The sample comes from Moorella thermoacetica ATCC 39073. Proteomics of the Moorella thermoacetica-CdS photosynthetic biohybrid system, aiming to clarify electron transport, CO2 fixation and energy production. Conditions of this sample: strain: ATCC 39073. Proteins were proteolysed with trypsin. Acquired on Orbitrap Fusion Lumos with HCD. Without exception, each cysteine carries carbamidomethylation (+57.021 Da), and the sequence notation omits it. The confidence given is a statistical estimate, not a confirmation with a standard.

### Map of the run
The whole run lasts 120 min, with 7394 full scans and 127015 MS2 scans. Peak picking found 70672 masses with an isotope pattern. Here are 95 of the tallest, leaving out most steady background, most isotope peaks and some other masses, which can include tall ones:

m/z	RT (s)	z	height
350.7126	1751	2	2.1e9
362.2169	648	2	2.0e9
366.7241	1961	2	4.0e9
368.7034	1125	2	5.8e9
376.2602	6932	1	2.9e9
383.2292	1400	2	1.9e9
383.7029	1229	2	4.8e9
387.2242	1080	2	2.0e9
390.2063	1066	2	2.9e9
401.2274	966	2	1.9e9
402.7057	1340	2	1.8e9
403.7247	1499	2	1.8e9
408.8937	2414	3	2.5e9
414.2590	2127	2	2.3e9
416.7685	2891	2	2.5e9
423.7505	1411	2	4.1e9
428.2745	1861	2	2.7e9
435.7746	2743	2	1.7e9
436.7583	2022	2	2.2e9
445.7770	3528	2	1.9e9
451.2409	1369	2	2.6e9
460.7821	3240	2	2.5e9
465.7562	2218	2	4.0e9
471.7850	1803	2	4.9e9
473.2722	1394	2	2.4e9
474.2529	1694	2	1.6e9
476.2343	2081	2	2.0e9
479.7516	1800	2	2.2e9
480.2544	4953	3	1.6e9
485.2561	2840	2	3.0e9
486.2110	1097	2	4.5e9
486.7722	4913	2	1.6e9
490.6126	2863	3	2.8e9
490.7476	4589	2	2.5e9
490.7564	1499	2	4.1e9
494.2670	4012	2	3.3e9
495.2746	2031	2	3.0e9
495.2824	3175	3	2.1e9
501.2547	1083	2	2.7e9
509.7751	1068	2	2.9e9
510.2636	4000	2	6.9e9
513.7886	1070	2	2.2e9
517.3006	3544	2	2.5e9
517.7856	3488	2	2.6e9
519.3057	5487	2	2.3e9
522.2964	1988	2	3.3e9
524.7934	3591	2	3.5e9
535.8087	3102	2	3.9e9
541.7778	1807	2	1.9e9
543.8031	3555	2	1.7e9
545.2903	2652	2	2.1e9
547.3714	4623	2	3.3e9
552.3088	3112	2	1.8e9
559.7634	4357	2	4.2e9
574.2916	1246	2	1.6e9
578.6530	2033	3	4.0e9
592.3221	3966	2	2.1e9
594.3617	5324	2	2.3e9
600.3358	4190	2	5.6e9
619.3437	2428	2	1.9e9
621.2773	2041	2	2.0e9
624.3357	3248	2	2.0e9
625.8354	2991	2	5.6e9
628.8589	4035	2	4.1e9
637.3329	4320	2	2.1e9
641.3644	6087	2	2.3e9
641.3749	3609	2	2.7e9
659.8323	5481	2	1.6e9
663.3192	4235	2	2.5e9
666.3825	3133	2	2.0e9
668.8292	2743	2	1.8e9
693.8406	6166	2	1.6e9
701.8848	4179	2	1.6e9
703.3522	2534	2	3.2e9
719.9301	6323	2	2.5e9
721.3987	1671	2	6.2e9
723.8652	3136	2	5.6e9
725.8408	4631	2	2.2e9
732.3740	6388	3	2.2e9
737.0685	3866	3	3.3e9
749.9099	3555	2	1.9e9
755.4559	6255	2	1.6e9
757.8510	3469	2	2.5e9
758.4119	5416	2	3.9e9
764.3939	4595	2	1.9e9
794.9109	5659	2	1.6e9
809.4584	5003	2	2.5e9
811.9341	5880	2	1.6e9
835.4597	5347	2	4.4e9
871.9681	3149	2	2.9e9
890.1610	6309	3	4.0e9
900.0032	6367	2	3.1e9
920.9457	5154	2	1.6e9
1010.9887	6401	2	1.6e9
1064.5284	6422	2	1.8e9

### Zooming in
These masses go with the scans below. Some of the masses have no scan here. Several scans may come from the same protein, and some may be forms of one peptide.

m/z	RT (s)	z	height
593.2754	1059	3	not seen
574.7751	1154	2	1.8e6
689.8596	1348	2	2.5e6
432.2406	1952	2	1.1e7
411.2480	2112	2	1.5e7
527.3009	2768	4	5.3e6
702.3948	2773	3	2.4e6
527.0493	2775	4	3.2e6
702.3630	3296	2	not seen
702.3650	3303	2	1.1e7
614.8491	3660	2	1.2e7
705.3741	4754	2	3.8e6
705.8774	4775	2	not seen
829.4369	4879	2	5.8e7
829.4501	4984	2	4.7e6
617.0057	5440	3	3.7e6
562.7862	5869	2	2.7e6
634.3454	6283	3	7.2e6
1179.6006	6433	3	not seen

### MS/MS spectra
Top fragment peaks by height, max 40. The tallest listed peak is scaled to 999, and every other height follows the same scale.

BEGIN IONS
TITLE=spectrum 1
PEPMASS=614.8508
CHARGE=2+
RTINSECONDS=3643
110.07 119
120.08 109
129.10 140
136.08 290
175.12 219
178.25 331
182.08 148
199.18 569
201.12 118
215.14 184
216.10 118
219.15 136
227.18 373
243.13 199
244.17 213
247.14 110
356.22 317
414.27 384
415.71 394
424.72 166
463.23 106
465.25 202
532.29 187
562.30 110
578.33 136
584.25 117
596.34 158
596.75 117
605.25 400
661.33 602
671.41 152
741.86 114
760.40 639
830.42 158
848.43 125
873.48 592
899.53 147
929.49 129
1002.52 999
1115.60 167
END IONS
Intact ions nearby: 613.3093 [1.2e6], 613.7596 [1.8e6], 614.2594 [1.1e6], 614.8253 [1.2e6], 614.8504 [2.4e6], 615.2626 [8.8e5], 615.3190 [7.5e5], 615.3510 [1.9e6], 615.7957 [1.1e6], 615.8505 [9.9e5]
Interpreted peaks:
* 175.12 = y1+
* 199.18 = a2+
* 215.14 = internal LE-CO
* 227.18 = b2+
* 243.13 = internal LE
* 356.22 = b3+
* 532.29 = y5+
* 661.33 = y6+
* 760.40 = y7+
* 873.48 = y8+
* 1002.52 = y9+
* 1115.60 = y10+
Proposed peptide: ILELVENAATR
Chance of being right: 0.99
Alternative assignments: nothing close
Protein: Heavy metal-(Cd/Co/Hg/Pb/Zn)-translocating P-type ATPase (Moth_2203, Q2RGE7)

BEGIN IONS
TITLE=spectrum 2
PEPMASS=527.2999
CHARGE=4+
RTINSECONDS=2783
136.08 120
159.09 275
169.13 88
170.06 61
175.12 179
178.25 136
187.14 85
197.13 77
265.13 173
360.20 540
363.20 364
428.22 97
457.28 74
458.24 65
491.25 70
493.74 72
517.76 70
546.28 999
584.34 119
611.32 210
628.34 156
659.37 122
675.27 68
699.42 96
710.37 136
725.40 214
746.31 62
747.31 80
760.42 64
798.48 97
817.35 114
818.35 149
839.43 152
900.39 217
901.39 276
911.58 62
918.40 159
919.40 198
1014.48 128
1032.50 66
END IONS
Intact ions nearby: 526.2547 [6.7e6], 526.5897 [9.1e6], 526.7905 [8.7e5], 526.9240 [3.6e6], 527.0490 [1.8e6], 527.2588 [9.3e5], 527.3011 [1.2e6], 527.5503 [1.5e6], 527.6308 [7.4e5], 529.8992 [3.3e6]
Interpreted peaks:
* 175.12 = y1+
* 458.24 = y4+
* 584.34 = y11++
* 611.32 = b5+
* 699.42 = y6+
* 760.42 = b14++
* 798.48 = y7+
* 839.43 = b7+
* 911.58 = y8+
Proposed peptide: VRPEEVEVGQAIVIKPGER as its M+1 isotope
Chance of being right: 0.99
Alternative assignments: nothing close
Protein: Heavy metal-(Cd/Co/Hg/Pb/Zn)-translocating P-type ATPase (Moth_2203, Q2RGE7)

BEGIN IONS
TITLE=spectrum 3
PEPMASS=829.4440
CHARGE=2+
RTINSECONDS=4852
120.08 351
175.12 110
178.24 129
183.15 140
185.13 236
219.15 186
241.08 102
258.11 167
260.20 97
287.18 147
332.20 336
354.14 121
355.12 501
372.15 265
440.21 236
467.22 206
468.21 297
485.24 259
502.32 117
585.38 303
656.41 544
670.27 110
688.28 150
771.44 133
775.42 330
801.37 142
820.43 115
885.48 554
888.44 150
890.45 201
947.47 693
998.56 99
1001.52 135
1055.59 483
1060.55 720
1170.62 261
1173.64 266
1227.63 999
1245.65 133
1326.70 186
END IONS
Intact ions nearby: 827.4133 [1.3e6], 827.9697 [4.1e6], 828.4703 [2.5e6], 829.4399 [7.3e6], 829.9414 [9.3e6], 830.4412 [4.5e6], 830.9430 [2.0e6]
Interpreted peaks:
* 120.08 = immonium F
* 175.12 = y1+
* 185.13 = b2+
* 332.20 = b3+
* 585.38 = y5+
* 656.41 = y6+
* 771.44 = y7+
* 885.48 = y8+
* 998.56 = y9+
* 1055.59 = y10+
* 1170.62 = y11+
* 1227.63 = y12+
* 1326.70 = y13+
Proposed peptide: LAFVGDGINDAPVITR
Chance of being right: 0.90
Alternative assignments: nothing close
Protein: Heavy metal-(Cd/Co/Hg/Pb/Zn)-translocating P-type ATPase (Moth_2203, Q2RGE7)

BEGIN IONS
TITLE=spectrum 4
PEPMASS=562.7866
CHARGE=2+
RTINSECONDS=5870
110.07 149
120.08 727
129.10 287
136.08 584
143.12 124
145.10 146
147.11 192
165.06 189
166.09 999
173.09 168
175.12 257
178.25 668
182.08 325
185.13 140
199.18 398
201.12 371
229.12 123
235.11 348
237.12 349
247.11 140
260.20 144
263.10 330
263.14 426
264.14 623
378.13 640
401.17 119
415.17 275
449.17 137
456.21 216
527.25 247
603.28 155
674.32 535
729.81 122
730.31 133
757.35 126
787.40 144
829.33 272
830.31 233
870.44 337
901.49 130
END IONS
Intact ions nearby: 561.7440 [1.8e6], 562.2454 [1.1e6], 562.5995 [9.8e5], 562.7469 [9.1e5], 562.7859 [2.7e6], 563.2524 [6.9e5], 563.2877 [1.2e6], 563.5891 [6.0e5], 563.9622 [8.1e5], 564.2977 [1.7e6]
Interpreted peaks:
* 120.08 = immonium F
* 166.09 = y1+
* 237.12 = y2+
* 456.21 = internal PTEQ
* 527.25 = b5+
* 603.28 = internal PTEQF
* 674.32 = b6+
* 787.40 = b7+
* 870.44 = b8-H2O+
Proposed peptide: APTEQFITAF
Chance of being right: 0.99
Alternative assignments: nothing close
Protein: Heavy metal-(Cd/Co/Hg/Pb/Zn)-translocating P-type ATPase (Moth_2203, Q2RGE7)

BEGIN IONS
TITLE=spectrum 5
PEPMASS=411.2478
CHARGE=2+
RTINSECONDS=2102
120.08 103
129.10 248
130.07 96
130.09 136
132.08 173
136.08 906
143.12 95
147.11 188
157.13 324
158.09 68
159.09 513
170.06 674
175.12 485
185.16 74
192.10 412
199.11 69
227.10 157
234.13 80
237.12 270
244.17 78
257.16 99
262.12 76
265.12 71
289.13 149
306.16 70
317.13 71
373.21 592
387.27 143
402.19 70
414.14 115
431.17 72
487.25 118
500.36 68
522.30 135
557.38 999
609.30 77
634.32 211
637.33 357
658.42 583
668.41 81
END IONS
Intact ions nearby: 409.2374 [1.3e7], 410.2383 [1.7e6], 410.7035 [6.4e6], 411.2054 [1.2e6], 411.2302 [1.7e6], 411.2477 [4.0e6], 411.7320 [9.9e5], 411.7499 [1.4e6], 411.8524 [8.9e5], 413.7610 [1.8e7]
Interpreted peaks:
* 136.08 = immonium Y
* 158.09 = y1-NH3+
* 175.12 = y1+
* 237.12 = a2+
* 257.16 = y2-NH3+
* 265.12 = b2+
* 387.27 = y3+
* 500.36 = y4+
* 557.38 = y5+
* 658.42 = y6+
Proposed peptide: YTGLIVR
Chance of being right: 0.99
Alternative assignments: nothing close
Protein: Heavy metal-(Cd/Co/Hg/Pb/Zn)-translocating P-type ATPase (Moth_2203, Q2RGE7)

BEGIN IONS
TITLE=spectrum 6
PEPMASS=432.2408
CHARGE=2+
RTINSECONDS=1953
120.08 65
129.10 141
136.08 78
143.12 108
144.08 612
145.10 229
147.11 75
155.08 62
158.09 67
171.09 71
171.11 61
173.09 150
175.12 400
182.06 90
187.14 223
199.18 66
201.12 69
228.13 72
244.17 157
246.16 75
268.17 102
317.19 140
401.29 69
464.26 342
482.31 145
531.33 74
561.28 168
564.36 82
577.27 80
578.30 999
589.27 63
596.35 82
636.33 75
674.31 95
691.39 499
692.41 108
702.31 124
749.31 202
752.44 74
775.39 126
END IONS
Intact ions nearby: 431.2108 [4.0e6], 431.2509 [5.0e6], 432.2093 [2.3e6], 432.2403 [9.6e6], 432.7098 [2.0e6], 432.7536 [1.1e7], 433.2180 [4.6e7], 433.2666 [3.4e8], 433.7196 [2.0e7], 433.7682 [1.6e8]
Interpreted peaks:
* 120.08 = immonium F
* 145.10 = a2+
* 155.08 = b2-H2O+
* 158.09 = y1-NH3+
* 173.09 = b2+
* 175.12 = y1+
* 228.13 = internal IN
* 246.16 = y2+
* 268.17 = b3-H2O+
* 317.19 = y3+
* 464.26 = y4+
* 561.28 = y5-NH3+
* 578.30 = y5+
* 691.39 = y6+
Proposed peptide: ATINFAAR
Chance of being right: 0.99
Alternative assignments: nothing close
Protein: Heavy metal-(Cd/Co/Hg/Pb/Zn)-translocating P-type ATPase (Moth_2203, Q2RGE7)

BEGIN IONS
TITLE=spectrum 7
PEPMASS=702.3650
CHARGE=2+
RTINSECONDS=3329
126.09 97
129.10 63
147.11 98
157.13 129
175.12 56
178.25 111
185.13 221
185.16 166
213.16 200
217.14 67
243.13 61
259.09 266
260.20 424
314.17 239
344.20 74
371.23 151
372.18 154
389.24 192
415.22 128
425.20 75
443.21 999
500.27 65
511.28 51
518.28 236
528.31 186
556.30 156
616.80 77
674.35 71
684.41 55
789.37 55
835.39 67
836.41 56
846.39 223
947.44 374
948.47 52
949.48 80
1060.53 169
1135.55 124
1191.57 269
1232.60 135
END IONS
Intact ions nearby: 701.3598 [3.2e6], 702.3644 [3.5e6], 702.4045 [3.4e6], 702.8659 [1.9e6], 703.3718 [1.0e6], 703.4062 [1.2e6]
Interpreted peaks:
* 175.12 = y1+
* 185.16 = a2+
* 213.16 = b2+
* 344.20 = b3+
* 674.35 = y6+
* 789.37 = y7+
* 846.39 = y8+
* 947.44 = y9+
* 1060.53 = y10+
* 1191.57 = y11+
Proposed peptide: IVMLTGDEEAVAR
Chance of being right: 0.99
Alternative assignments: nothing close
Protein: Heavy metal-(Cd/Co/Hg/Pb/Zn)-translocating P-type ATPase (Moth_2203, Q2RGE7)

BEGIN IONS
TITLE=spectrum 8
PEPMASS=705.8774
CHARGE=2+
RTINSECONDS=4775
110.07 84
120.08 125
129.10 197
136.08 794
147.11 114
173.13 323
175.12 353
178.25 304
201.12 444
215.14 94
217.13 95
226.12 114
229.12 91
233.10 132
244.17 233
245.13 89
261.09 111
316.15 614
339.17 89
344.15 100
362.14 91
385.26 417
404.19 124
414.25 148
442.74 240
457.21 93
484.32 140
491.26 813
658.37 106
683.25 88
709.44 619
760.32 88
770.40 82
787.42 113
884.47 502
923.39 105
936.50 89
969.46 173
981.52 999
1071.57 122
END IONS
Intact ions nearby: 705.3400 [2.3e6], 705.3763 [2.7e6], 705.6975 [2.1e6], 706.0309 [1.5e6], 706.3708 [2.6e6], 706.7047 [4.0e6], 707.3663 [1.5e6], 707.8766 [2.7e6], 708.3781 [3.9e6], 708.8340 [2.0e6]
Interpreted peaks:
* 173.13 = a2+
* 175.12 = y1+
* 201.12 = b2+
* 229.12 = internal LD
* 233.10 = internal EM-CO
* 261.09 = internal EM
* 316.15 = b3+
* 414.25 = y4+
* 442.74 = y8++
* 491.26 = y9++
* 658.37 = y6+
* 787.42 = y7+
* 884.47 = y8+
* 981.52 = y9+
Proposed peptide: SLDLPPEMLPAAR as its M+1 isotope
Chance of being right: 0.99
Alternative assignments: nothing close
Protein: Heavy metal-(Cd/Co/Hg/Pb/Zn)-translocating P-type ATPase (Moth_2203, Q2RGE7)

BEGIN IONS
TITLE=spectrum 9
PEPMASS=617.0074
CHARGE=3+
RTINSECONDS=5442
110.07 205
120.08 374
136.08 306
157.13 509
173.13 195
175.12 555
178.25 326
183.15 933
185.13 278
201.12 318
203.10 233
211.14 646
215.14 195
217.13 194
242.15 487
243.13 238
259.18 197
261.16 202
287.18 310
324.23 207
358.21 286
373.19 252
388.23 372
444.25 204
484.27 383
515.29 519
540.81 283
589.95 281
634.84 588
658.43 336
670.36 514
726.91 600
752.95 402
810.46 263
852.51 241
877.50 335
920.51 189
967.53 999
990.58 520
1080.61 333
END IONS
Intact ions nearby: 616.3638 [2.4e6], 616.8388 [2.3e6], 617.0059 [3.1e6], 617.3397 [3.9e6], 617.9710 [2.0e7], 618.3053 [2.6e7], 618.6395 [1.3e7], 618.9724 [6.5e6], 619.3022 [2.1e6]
Interpreted peaks:
* 110.07 = immonium H
* 175.12 = y1+
* 242.15 = internal LAG
* 324.23 = internal PIL
* 358.21 = y3-NH3+
* 373.19 = internal LAGM
* 484.27 = y9++
* 540.81 = y10++
* 634.84 = y12++
* 658.43 = y6+
* 670.36 = y13++
* 726.91 = y14++
* 852.51 = y8+
* 967.53 = y9+
* 1080.61 = y10+
Proposed peptide: GEPILAGMIN[Deamidated]GHGLLTVR
Chance of being right: 0.90
Alternative assignments: nothing close
Protein: Heavy metal-(Cd/Co/Hg/Pb/Zn)-translocating P-type ATPase (Moth_2203, Q2RGE7)

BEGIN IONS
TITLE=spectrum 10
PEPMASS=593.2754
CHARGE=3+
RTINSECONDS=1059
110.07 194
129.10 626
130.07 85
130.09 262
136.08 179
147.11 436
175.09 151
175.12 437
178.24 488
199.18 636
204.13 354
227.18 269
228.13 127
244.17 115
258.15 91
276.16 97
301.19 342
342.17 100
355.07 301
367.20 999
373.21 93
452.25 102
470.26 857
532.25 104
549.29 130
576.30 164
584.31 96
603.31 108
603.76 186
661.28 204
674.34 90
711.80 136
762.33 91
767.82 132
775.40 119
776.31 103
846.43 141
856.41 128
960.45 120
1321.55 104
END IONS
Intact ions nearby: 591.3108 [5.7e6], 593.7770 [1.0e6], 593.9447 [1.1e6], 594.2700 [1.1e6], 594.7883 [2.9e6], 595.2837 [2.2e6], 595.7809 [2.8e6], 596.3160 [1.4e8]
Interpreted peaks:
* 129.10 = y1-H2O+
* 130.07 = y2-NH3++
* 130.09 = y1-NH3+
* 147.11 = y1+
* 199.18 = a2+
* 227.18 = b2+
* 258.15 = y2-H2O+
* 603.76 = y10++
* 661.28 = y11++
* 711.80 = y12++
* 767.82 = y13-NH3++
* 1321.55 = y11+
Proposed peptide: LIETDGDETREENEK
Chance of being right: 0.90
Alternative assignments: nothing close
Protein: Heavy metal-(Cd/Co/Hg/Pb/Zn)-translocating P-type ATPase (Moth_2203, Q2RGE7)

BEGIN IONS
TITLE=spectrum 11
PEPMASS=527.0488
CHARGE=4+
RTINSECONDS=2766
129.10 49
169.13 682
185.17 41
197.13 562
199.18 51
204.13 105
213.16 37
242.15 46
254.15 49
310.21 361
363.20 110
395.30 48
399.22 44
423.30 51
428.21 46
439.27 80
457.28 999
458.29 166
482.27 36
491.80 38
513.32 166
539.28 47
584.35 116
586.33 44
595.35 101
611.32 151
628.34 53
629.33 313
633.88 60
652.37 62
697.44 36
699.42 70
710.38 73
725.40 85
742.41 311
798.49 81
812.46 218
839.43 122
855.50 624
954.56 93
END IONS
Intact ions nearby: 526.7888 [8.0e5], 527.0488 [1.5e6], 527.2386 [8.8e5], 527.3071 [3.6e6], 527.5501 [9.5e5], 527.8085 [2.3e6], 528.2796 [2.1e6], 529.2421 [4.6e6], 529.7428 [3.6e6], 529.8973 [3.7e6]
Interpreted peaks:
* 482.27 = b4+
* 491.80 = y9++
* 584.35 = y11++
* 586.33 = y5+
* 611.32 = b5+
* 633.88 = y12++
* 699.42 = y6+
* 710.38 = b6+
* 798.49 = y7+
* 812.46 = y15++
* 839.43 = b7+
Proposed peptide: VRPEEVEVGQAIVIKPGER
Chance of being right: 0.99
Alternative assignments: nothing close
Protein: Heavy metal-(Cd/Co/Hg/Pb/Zn)-translocating P-type ATPase (Moth_2203, Q2RGE7)

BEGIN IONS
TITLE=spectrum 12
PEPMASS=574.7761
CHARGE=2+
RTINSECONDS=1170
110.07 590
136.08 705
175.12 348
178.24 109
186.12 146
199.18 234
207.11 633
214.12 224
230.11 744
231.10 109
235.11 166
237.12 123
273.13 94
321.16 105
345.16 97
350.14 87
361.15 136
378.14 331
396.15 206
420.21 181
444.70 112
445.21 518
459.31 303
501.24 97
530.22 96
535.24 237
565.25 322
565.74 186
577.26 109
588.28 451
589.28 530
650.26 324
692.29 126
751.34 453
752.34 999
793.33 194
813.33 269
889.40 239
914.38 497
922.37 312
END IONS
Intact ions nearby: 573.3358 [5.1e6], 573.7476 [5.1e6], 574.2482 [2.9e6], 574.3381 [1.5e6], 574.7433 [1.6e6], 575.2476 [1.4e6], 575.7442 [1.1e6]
Interpreted peaks:
* 175.12 = y1+
* 199.18 = a2+
* 577.26 = y5+
* 692.29 = y6+
* 793.33 = y7+
* 922.37 = y8+
Proposed peptide: LIETDGDETR
Chance of being right: 0.90
Alternative assignments: nothing close
Protein: Heavy metal-(Cd/Co/Hg/Pb/Zn)-translocating P-type ATPase (Moth_2203, Q2RGE7)

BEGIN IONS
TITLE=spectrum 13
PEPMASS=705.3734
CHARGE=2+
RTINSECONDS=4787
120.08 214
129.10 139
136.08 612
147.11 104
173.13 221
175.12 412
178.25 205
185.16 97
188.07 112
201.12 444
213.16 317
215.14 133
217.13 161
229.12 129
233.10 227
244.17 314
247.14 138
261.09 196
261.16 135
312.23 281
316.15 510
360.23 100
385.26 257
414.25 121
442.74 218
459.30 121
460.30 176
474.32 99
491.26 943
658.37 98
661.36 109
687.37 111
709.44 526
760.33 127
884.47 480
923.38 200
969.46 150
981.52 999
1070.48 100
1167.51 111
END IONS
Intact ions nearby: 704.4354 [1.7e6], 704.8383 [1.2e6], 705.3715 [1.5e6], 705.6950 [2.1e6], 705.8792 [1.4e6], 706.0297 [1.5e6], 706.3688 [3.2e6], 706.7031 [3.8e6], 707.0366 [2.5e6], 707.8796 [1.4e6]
Interpreted peaks:
* 173.13 = a2+
* 175.12 = y1+
* 201.12 = b2+
* 229.12 = internal LD
* 233.10 = internal EM-CO
* 261.09 = internal EM
* 316.15 = b3+
* 414.25 = y4+
* 442.74 = y8++
* 491.26 = y9++
* 658.37 = y6+
* 884.47 = y8+
* 981.52 = y9+
Proposed peptide: SLDLPPEMLPAAR
Chance of being right: 0.90
Alternative assignments: nothing close
Protein: Heavy metal-(Cd/Co/Hg/Pb/Zn)-translocating P-type ATPase (Moth_2203, Q2RGE7)

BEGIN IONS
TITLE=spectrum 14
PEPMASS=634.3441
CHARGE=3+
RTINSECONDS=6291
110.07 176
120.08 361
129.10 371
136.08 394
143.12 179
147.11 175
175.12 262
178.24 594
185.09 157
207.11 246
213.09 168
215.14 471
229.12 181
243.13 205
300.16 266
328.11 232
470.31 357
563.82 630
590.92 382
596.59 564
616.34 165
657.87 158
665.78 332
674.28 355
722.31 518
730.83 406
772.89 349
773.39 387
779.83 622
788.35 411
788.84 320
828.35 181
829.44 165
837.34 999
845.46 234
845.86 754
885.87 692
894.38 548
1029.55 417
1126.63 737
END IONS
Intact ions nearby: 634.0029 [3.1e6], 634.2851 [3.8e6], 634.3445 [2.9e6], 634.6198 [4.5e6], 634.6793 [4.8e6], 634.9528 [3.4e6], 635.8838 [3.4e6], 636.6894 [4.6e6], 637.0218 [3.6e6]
Interpreted peaks:
* 110.07 = immonium H
* 120.08 = immonium F
* 129.10 = y1-H2O+
* 147.11 = y1+
* 563.82 = y10++
* 845.46 = y7+
* 1126.63 = y10+
Proposed peptide: GASFLDALPALHTVVFDK
Chance of being right: 0.60
Alternative assignments: another sequence or form - 0.40
Protein: Heavy metal-(Cd/Co/Hg/Pb/Zn)-translocating P-type ATPase (Moth_2203, Q2RGE7), if the peptide is right

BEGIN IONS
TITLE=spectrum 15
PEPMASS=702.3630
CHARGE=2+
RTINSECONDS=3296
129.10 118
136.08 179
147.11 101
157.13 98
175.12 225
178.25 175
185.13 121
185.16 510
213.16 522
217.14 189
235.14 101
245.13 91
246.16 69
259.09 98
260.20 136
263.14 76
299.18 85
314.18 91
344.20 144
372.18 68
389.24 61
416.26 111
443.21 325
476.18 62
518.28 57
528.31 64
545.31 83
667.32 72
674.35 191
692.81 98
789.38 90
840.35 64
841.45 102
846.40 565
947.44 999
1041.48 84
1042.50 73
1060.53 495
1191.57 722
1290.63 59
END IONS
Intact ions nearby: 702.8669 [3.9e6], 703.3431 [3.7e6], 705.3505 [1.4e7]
Same precursor as scan 7. Shared peaks include that scan's b3+, y1+, y6+, y7+, y8+, y9+, y10+ and y11+.
Interpreted peaks:
* 175.12 = y1+
* 185.16 = a2+
* 213.16 = b2+
* 217.14 = internal ML-CO
* 245.13 = internal ML
* 246.16 = y2+
* 259.09 = internal EE
* 344.20 = b3+
* 416.26 = y4+
* 545.31 = y5+
* 674.35 = y6+
* 789.38 = y7+
* 846.40 = y8+
* 947.44 = y9+
* 1041.48 = b10-H2O+
* 1060.53 = y10+
* 1191.57 = y11+
* 1290.63 = y12+
Proposed peptide: IVMLTGDEEAVAR
Chance of being right: 0.99
Alternative assignments: nothing close
Protein: Heavy metal-(Cd/Co/Hg/Pb/Zn)-translocating P-type ATPase (Moth_2203, Q2RGE7)

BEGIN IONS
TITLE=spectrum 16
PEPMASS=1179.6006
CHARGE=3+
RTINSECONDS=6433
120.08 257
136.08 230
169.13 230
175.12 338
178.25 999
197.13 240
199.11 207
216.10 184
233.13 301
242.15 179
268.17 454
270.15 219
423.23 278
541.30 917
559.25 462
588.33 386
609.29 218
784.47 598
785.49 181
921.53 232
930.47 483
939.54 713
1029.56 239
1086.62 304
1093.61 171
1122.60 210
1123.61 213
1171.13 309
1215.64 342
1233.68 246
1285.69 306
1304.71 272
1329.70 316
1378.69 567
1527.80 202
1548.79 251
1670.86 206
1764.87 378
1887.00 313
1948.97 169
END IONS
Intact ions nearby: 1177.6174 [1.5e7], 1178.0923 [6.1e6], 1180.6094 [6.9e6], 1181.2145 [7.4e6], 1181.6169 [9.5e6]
Interpreted peaks:
* 120.08 = immonium F
* 136.08 = immonium Y
* 175.12 = y1+
* 784.47 = y7+
* 921.53 = y8+
* 1122.60 = y10+
* 1123.61 = y10+ isotope
* 1527.80 = y13+
Proposed peptide: VVPYN[Deamidated]GFTPEELLYTAAAAELYSNHPIAQSIR as its M+1 isotope
Chance of being right: 0.50
Alternative assignments: VVPYNGFTPEELLYTAAAAELYSNHPIAQSIR as its M+2 isotope - 0.05; another sequence or form - 0.45
The 1 Da shift has two readings: isotope or deamidation.
Protein: Heavy metal-(Cd/Co/Hg/Pb/Zn)-translocating P-type ATPase (Moth_2203, Q2RGE7), if the peptide is right

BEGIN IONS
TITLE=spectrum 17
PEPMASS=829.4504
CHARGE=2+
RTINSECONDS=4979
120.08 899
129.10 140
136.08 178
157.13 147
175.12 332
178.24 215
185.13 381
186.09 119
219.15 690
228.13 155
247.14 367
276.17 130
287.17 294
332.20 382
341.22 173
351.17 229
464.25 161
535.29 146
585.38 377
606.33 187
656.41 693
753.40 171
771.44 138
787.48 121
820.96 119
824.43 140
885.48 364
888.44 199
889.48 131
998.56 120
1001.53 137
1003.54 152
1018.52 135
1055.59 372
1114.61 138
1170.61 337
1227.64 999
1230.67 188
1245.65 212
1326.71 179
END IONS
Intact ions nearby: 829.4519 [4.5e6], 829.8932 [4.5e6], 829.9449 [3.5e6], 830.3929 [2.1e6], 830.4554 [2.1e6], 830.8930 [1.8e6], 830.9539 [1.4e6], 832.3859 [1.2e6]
The same precursor as scan 3, but 2 min later. Shared peaks include scan 3's y6+, y7+, y8+, y9+, y10+, y11+, y12+ and y13+.
Interpreted peaks:
* 120.08 = immonium F
* 157.13 = a2+
* 175.12 = y1+
* 185.13 = b2+
* 219.15 = internal FV-CO
* 228.13 = internal IN
* 247.14 = internal FV
* 276.17 = y2+
* 332.20 = b3+
* 585.38 = y5+
* 656.41 = y6+
* 771.44 = y7+
* 885.48 = y8+
* 998.56 = y9+
* 1055.59 = y10+
* 1170.61 = y11+
* 1227.64 = y12+
* 1326.71 = y13+
Proposed peptide: LAFVGDGINDAPVITR
Chance of being right: 0.99
Alternative assignments: nothing close
Protein: Heavy metal-(Cd/Co/Hg/Pb/Zn)-translocating P-type ATPase (Moth_2203, Q2RGE7)
Likely also present: GGQAVMLISVDSEVPR, charge 2, m/z 829.44; its peaks: y8+ 888.44, y9+ 1001.53, y10+ 1114.61, y11+ 1245.65

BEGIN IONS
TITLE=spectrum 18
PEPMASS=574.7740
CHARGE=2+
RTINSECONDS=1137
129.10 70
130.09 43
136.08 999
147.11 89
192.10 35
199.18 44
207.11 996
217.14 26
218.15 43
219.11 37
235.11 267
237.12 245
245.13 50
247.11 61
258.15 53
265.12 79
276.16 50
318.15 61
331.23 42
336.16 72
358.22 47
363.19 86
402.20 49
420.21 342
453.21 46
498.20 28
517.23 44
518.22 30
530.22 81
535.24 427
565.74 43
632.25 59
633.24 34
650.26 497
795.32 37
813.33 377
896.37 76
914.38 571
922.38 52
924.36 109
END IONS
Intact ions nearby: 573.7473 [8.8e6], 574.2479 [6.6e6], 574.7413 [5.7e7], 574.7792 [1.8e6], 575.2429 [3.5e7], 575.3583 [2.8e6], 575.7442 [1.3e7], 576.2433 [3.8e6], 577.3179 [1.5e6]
Interpreted peaks:
* 199.18 = a2+
* 922.38 = y8+
Proposed peptide: LIETDGDETR
Chance of being right: 0.60
Alternative assignments: another sequence or form - 0.40
Protein: Heavy metal-(Cd/Co/Hg/Pb/Zn)-translocating P-type ATPase (Moth_2203, Q2RGE7), if the peptide is right

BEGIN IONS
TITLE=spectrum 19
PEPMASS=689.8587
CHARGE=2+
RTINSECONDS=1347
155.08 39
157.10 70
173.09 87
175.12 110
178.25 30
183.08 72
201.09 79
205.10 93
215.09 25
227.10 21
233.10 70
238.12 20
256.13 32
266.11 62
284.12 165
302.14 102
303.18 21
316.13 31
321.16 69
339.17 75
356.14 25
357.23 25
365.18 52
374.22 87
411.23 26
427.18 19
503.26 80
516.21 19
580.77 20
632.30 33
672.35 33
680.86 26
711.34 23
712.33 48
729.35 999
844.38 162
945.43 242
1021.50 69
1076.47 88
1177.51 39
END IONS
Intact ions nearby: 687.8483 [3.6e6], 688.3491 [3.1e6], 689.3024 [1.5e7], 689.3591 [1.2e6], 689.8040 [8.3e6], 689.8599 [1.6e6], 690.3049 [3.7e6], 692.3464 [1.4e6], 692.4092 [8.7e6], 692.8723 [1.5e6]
Interpreted peaks:
* 175.12 = y1+
* 357.23 = b3+
* 680.86 = precursor-NH3++
* 1021.50 = y9+
Proposed peptide: VTRPFEESSVAR as its M+1 isotope
Chance of being right: 0.40
Alternative assignments: another sequence or form - 0.60
Protein: Heavy metal-(Cd/Co/Hg/Pb/Zn)-translocating P-type ATPase (Moth_2203, Q2RGE7), if the peptide is right

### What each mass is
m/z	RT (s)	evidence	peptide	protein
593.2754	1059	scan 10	LIETDGDETREENEK	Heavy metal-(Cd/Co/Hg/Pb/Zn)-translocating P-type ATPase (Q2RGE7)
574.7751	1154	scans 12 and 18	LIETDGDETR	Heavy metal-(Cd/Co/Hg/Pb/Zn)-translocating P-type ATPase (Q2RGE7)
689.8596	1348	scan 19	VTRPFEESSVAR as its M+1 isotope (only a guess)	Heavy metal-(Cd/Co/Hg/Pb/Zn)-translocating P-type ATPase (Q2RGE7), if the peptide is right
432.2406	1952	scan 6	ATINFAAR	Heavy metal-(Cd/Co/Hg/Pb/Zn)-translocating P-type ATPase (Q2RGE7)
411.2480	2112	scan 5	YTGLIVR	Heavy metal-(Cd/Co/Hg/Pb/Zn)-translocating P-type ATPase (Q2RGE7)
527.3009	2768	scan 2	VRPEEVEVGQAIVIKPGER as its M+1 isotope	Heavy metal-(Cd/Co/Hg/Pb/Zn)-translocating P-type ATPase (Q2RGE7)
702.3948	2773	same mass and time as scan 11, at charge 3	VRPEEVEVGQAIVIKPGER	Heavy metal-(Cd/Co/Hg/Pb/Zn)-translocating P-type ATPase (Q2RGE7)
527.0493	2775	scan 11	VRPEEVEVGQAIVIKPGER	Heavy metal-(Cd/Co/Hg/Pb/Zn)-translocating P-type ATPase (Q2RGE7)
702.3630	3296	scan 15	IVMLTGDEEAVAR	Heavy metal-(Cd/Co/Hg/Pb/Zn)-translocating P-type ATPase (Q2RGE7)
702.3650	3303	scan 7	IVMLTGDEEAVAR	Heavy metal-(Cd/Co/Hg/Pb/Zn)-translocating P-type ATPase (Q2RGE7)
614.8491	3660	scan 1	ILELVENAATR	Heavy metal-(Cd/Co/Hg/Pb/Zn)-translocating P-type ATPase (Q2RGE7)
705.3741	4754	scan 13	SLDLPPEMLPAAR	Heavy metal-(Cd/Co/Hg/Pb/Zn)-translocating P-type ATPase (Q2RGE7)
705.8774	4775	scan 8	SLDLPPEMLPAAR as its M+1 isotope	Heavy metal-(Cd/Co/Hg/Pb/Zn)-translocating P-type ATPase (Q2RGE7)
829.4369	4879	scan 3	LAFVGDGINDAPVITR	Heavy metal-(Cd/Co/Hg/Pb/Zn)-translocating P-type ATPase (Q2RGE7)
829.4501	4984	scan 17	LAFVGDGINDAPVITR	Heavy metal-(Cd/Co/Hg/Pb/Zn)-translocating P-type ATPase (Q2RGE7)
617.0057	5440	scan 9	GEPILAGMIN[Deamidated]GHGLLTVR	Heavy metal-(Cd/Co/Hg/Pb/Zn)-translocating P-type ATPase (Q2RGE7)
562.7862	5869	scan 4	APTEQFITAF	Heavy metal-(Cd/Co/Hg/Pb/Zn)-translocating P-type ATPase (Q2RGE7)
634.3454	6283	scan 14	GASFLDALPALHTVVFDK (uncertain)	Heavy metal-(Cd/Co/Hg/Pb/Zn)-translocating P-type ATPase (Q2RGE7), if the peptide is right
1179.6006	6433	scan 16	VVPYN[Deamidated]GFTPEELLYTAAAAELYSNHPIAQSIR as its M+1 isotope (uncertain)	Heavy metal-(Cd/Co/Hg/Pb/Zn)-translocating P-type ATPase (Q2RGE7), if the peptide is right

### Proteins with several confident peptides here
- Scans 1, 2, 3, 4, 5, 6, 7, 8, 9, 10, 11, 12, 13, 15 and 17: 11 peptides of Heavy metal-(Cd/Co/Hg/Pb/Zn)-translocating P-type ATPase (Moth_2203, Q2RGE7). These scans cover residues 30-50, 62-76, 208-226, 257-274, 287-297, 299-308, 535-547, 586-601 and 641-647 of its 700 residues. Scans 14, 16, 18 and 19 may belong here too.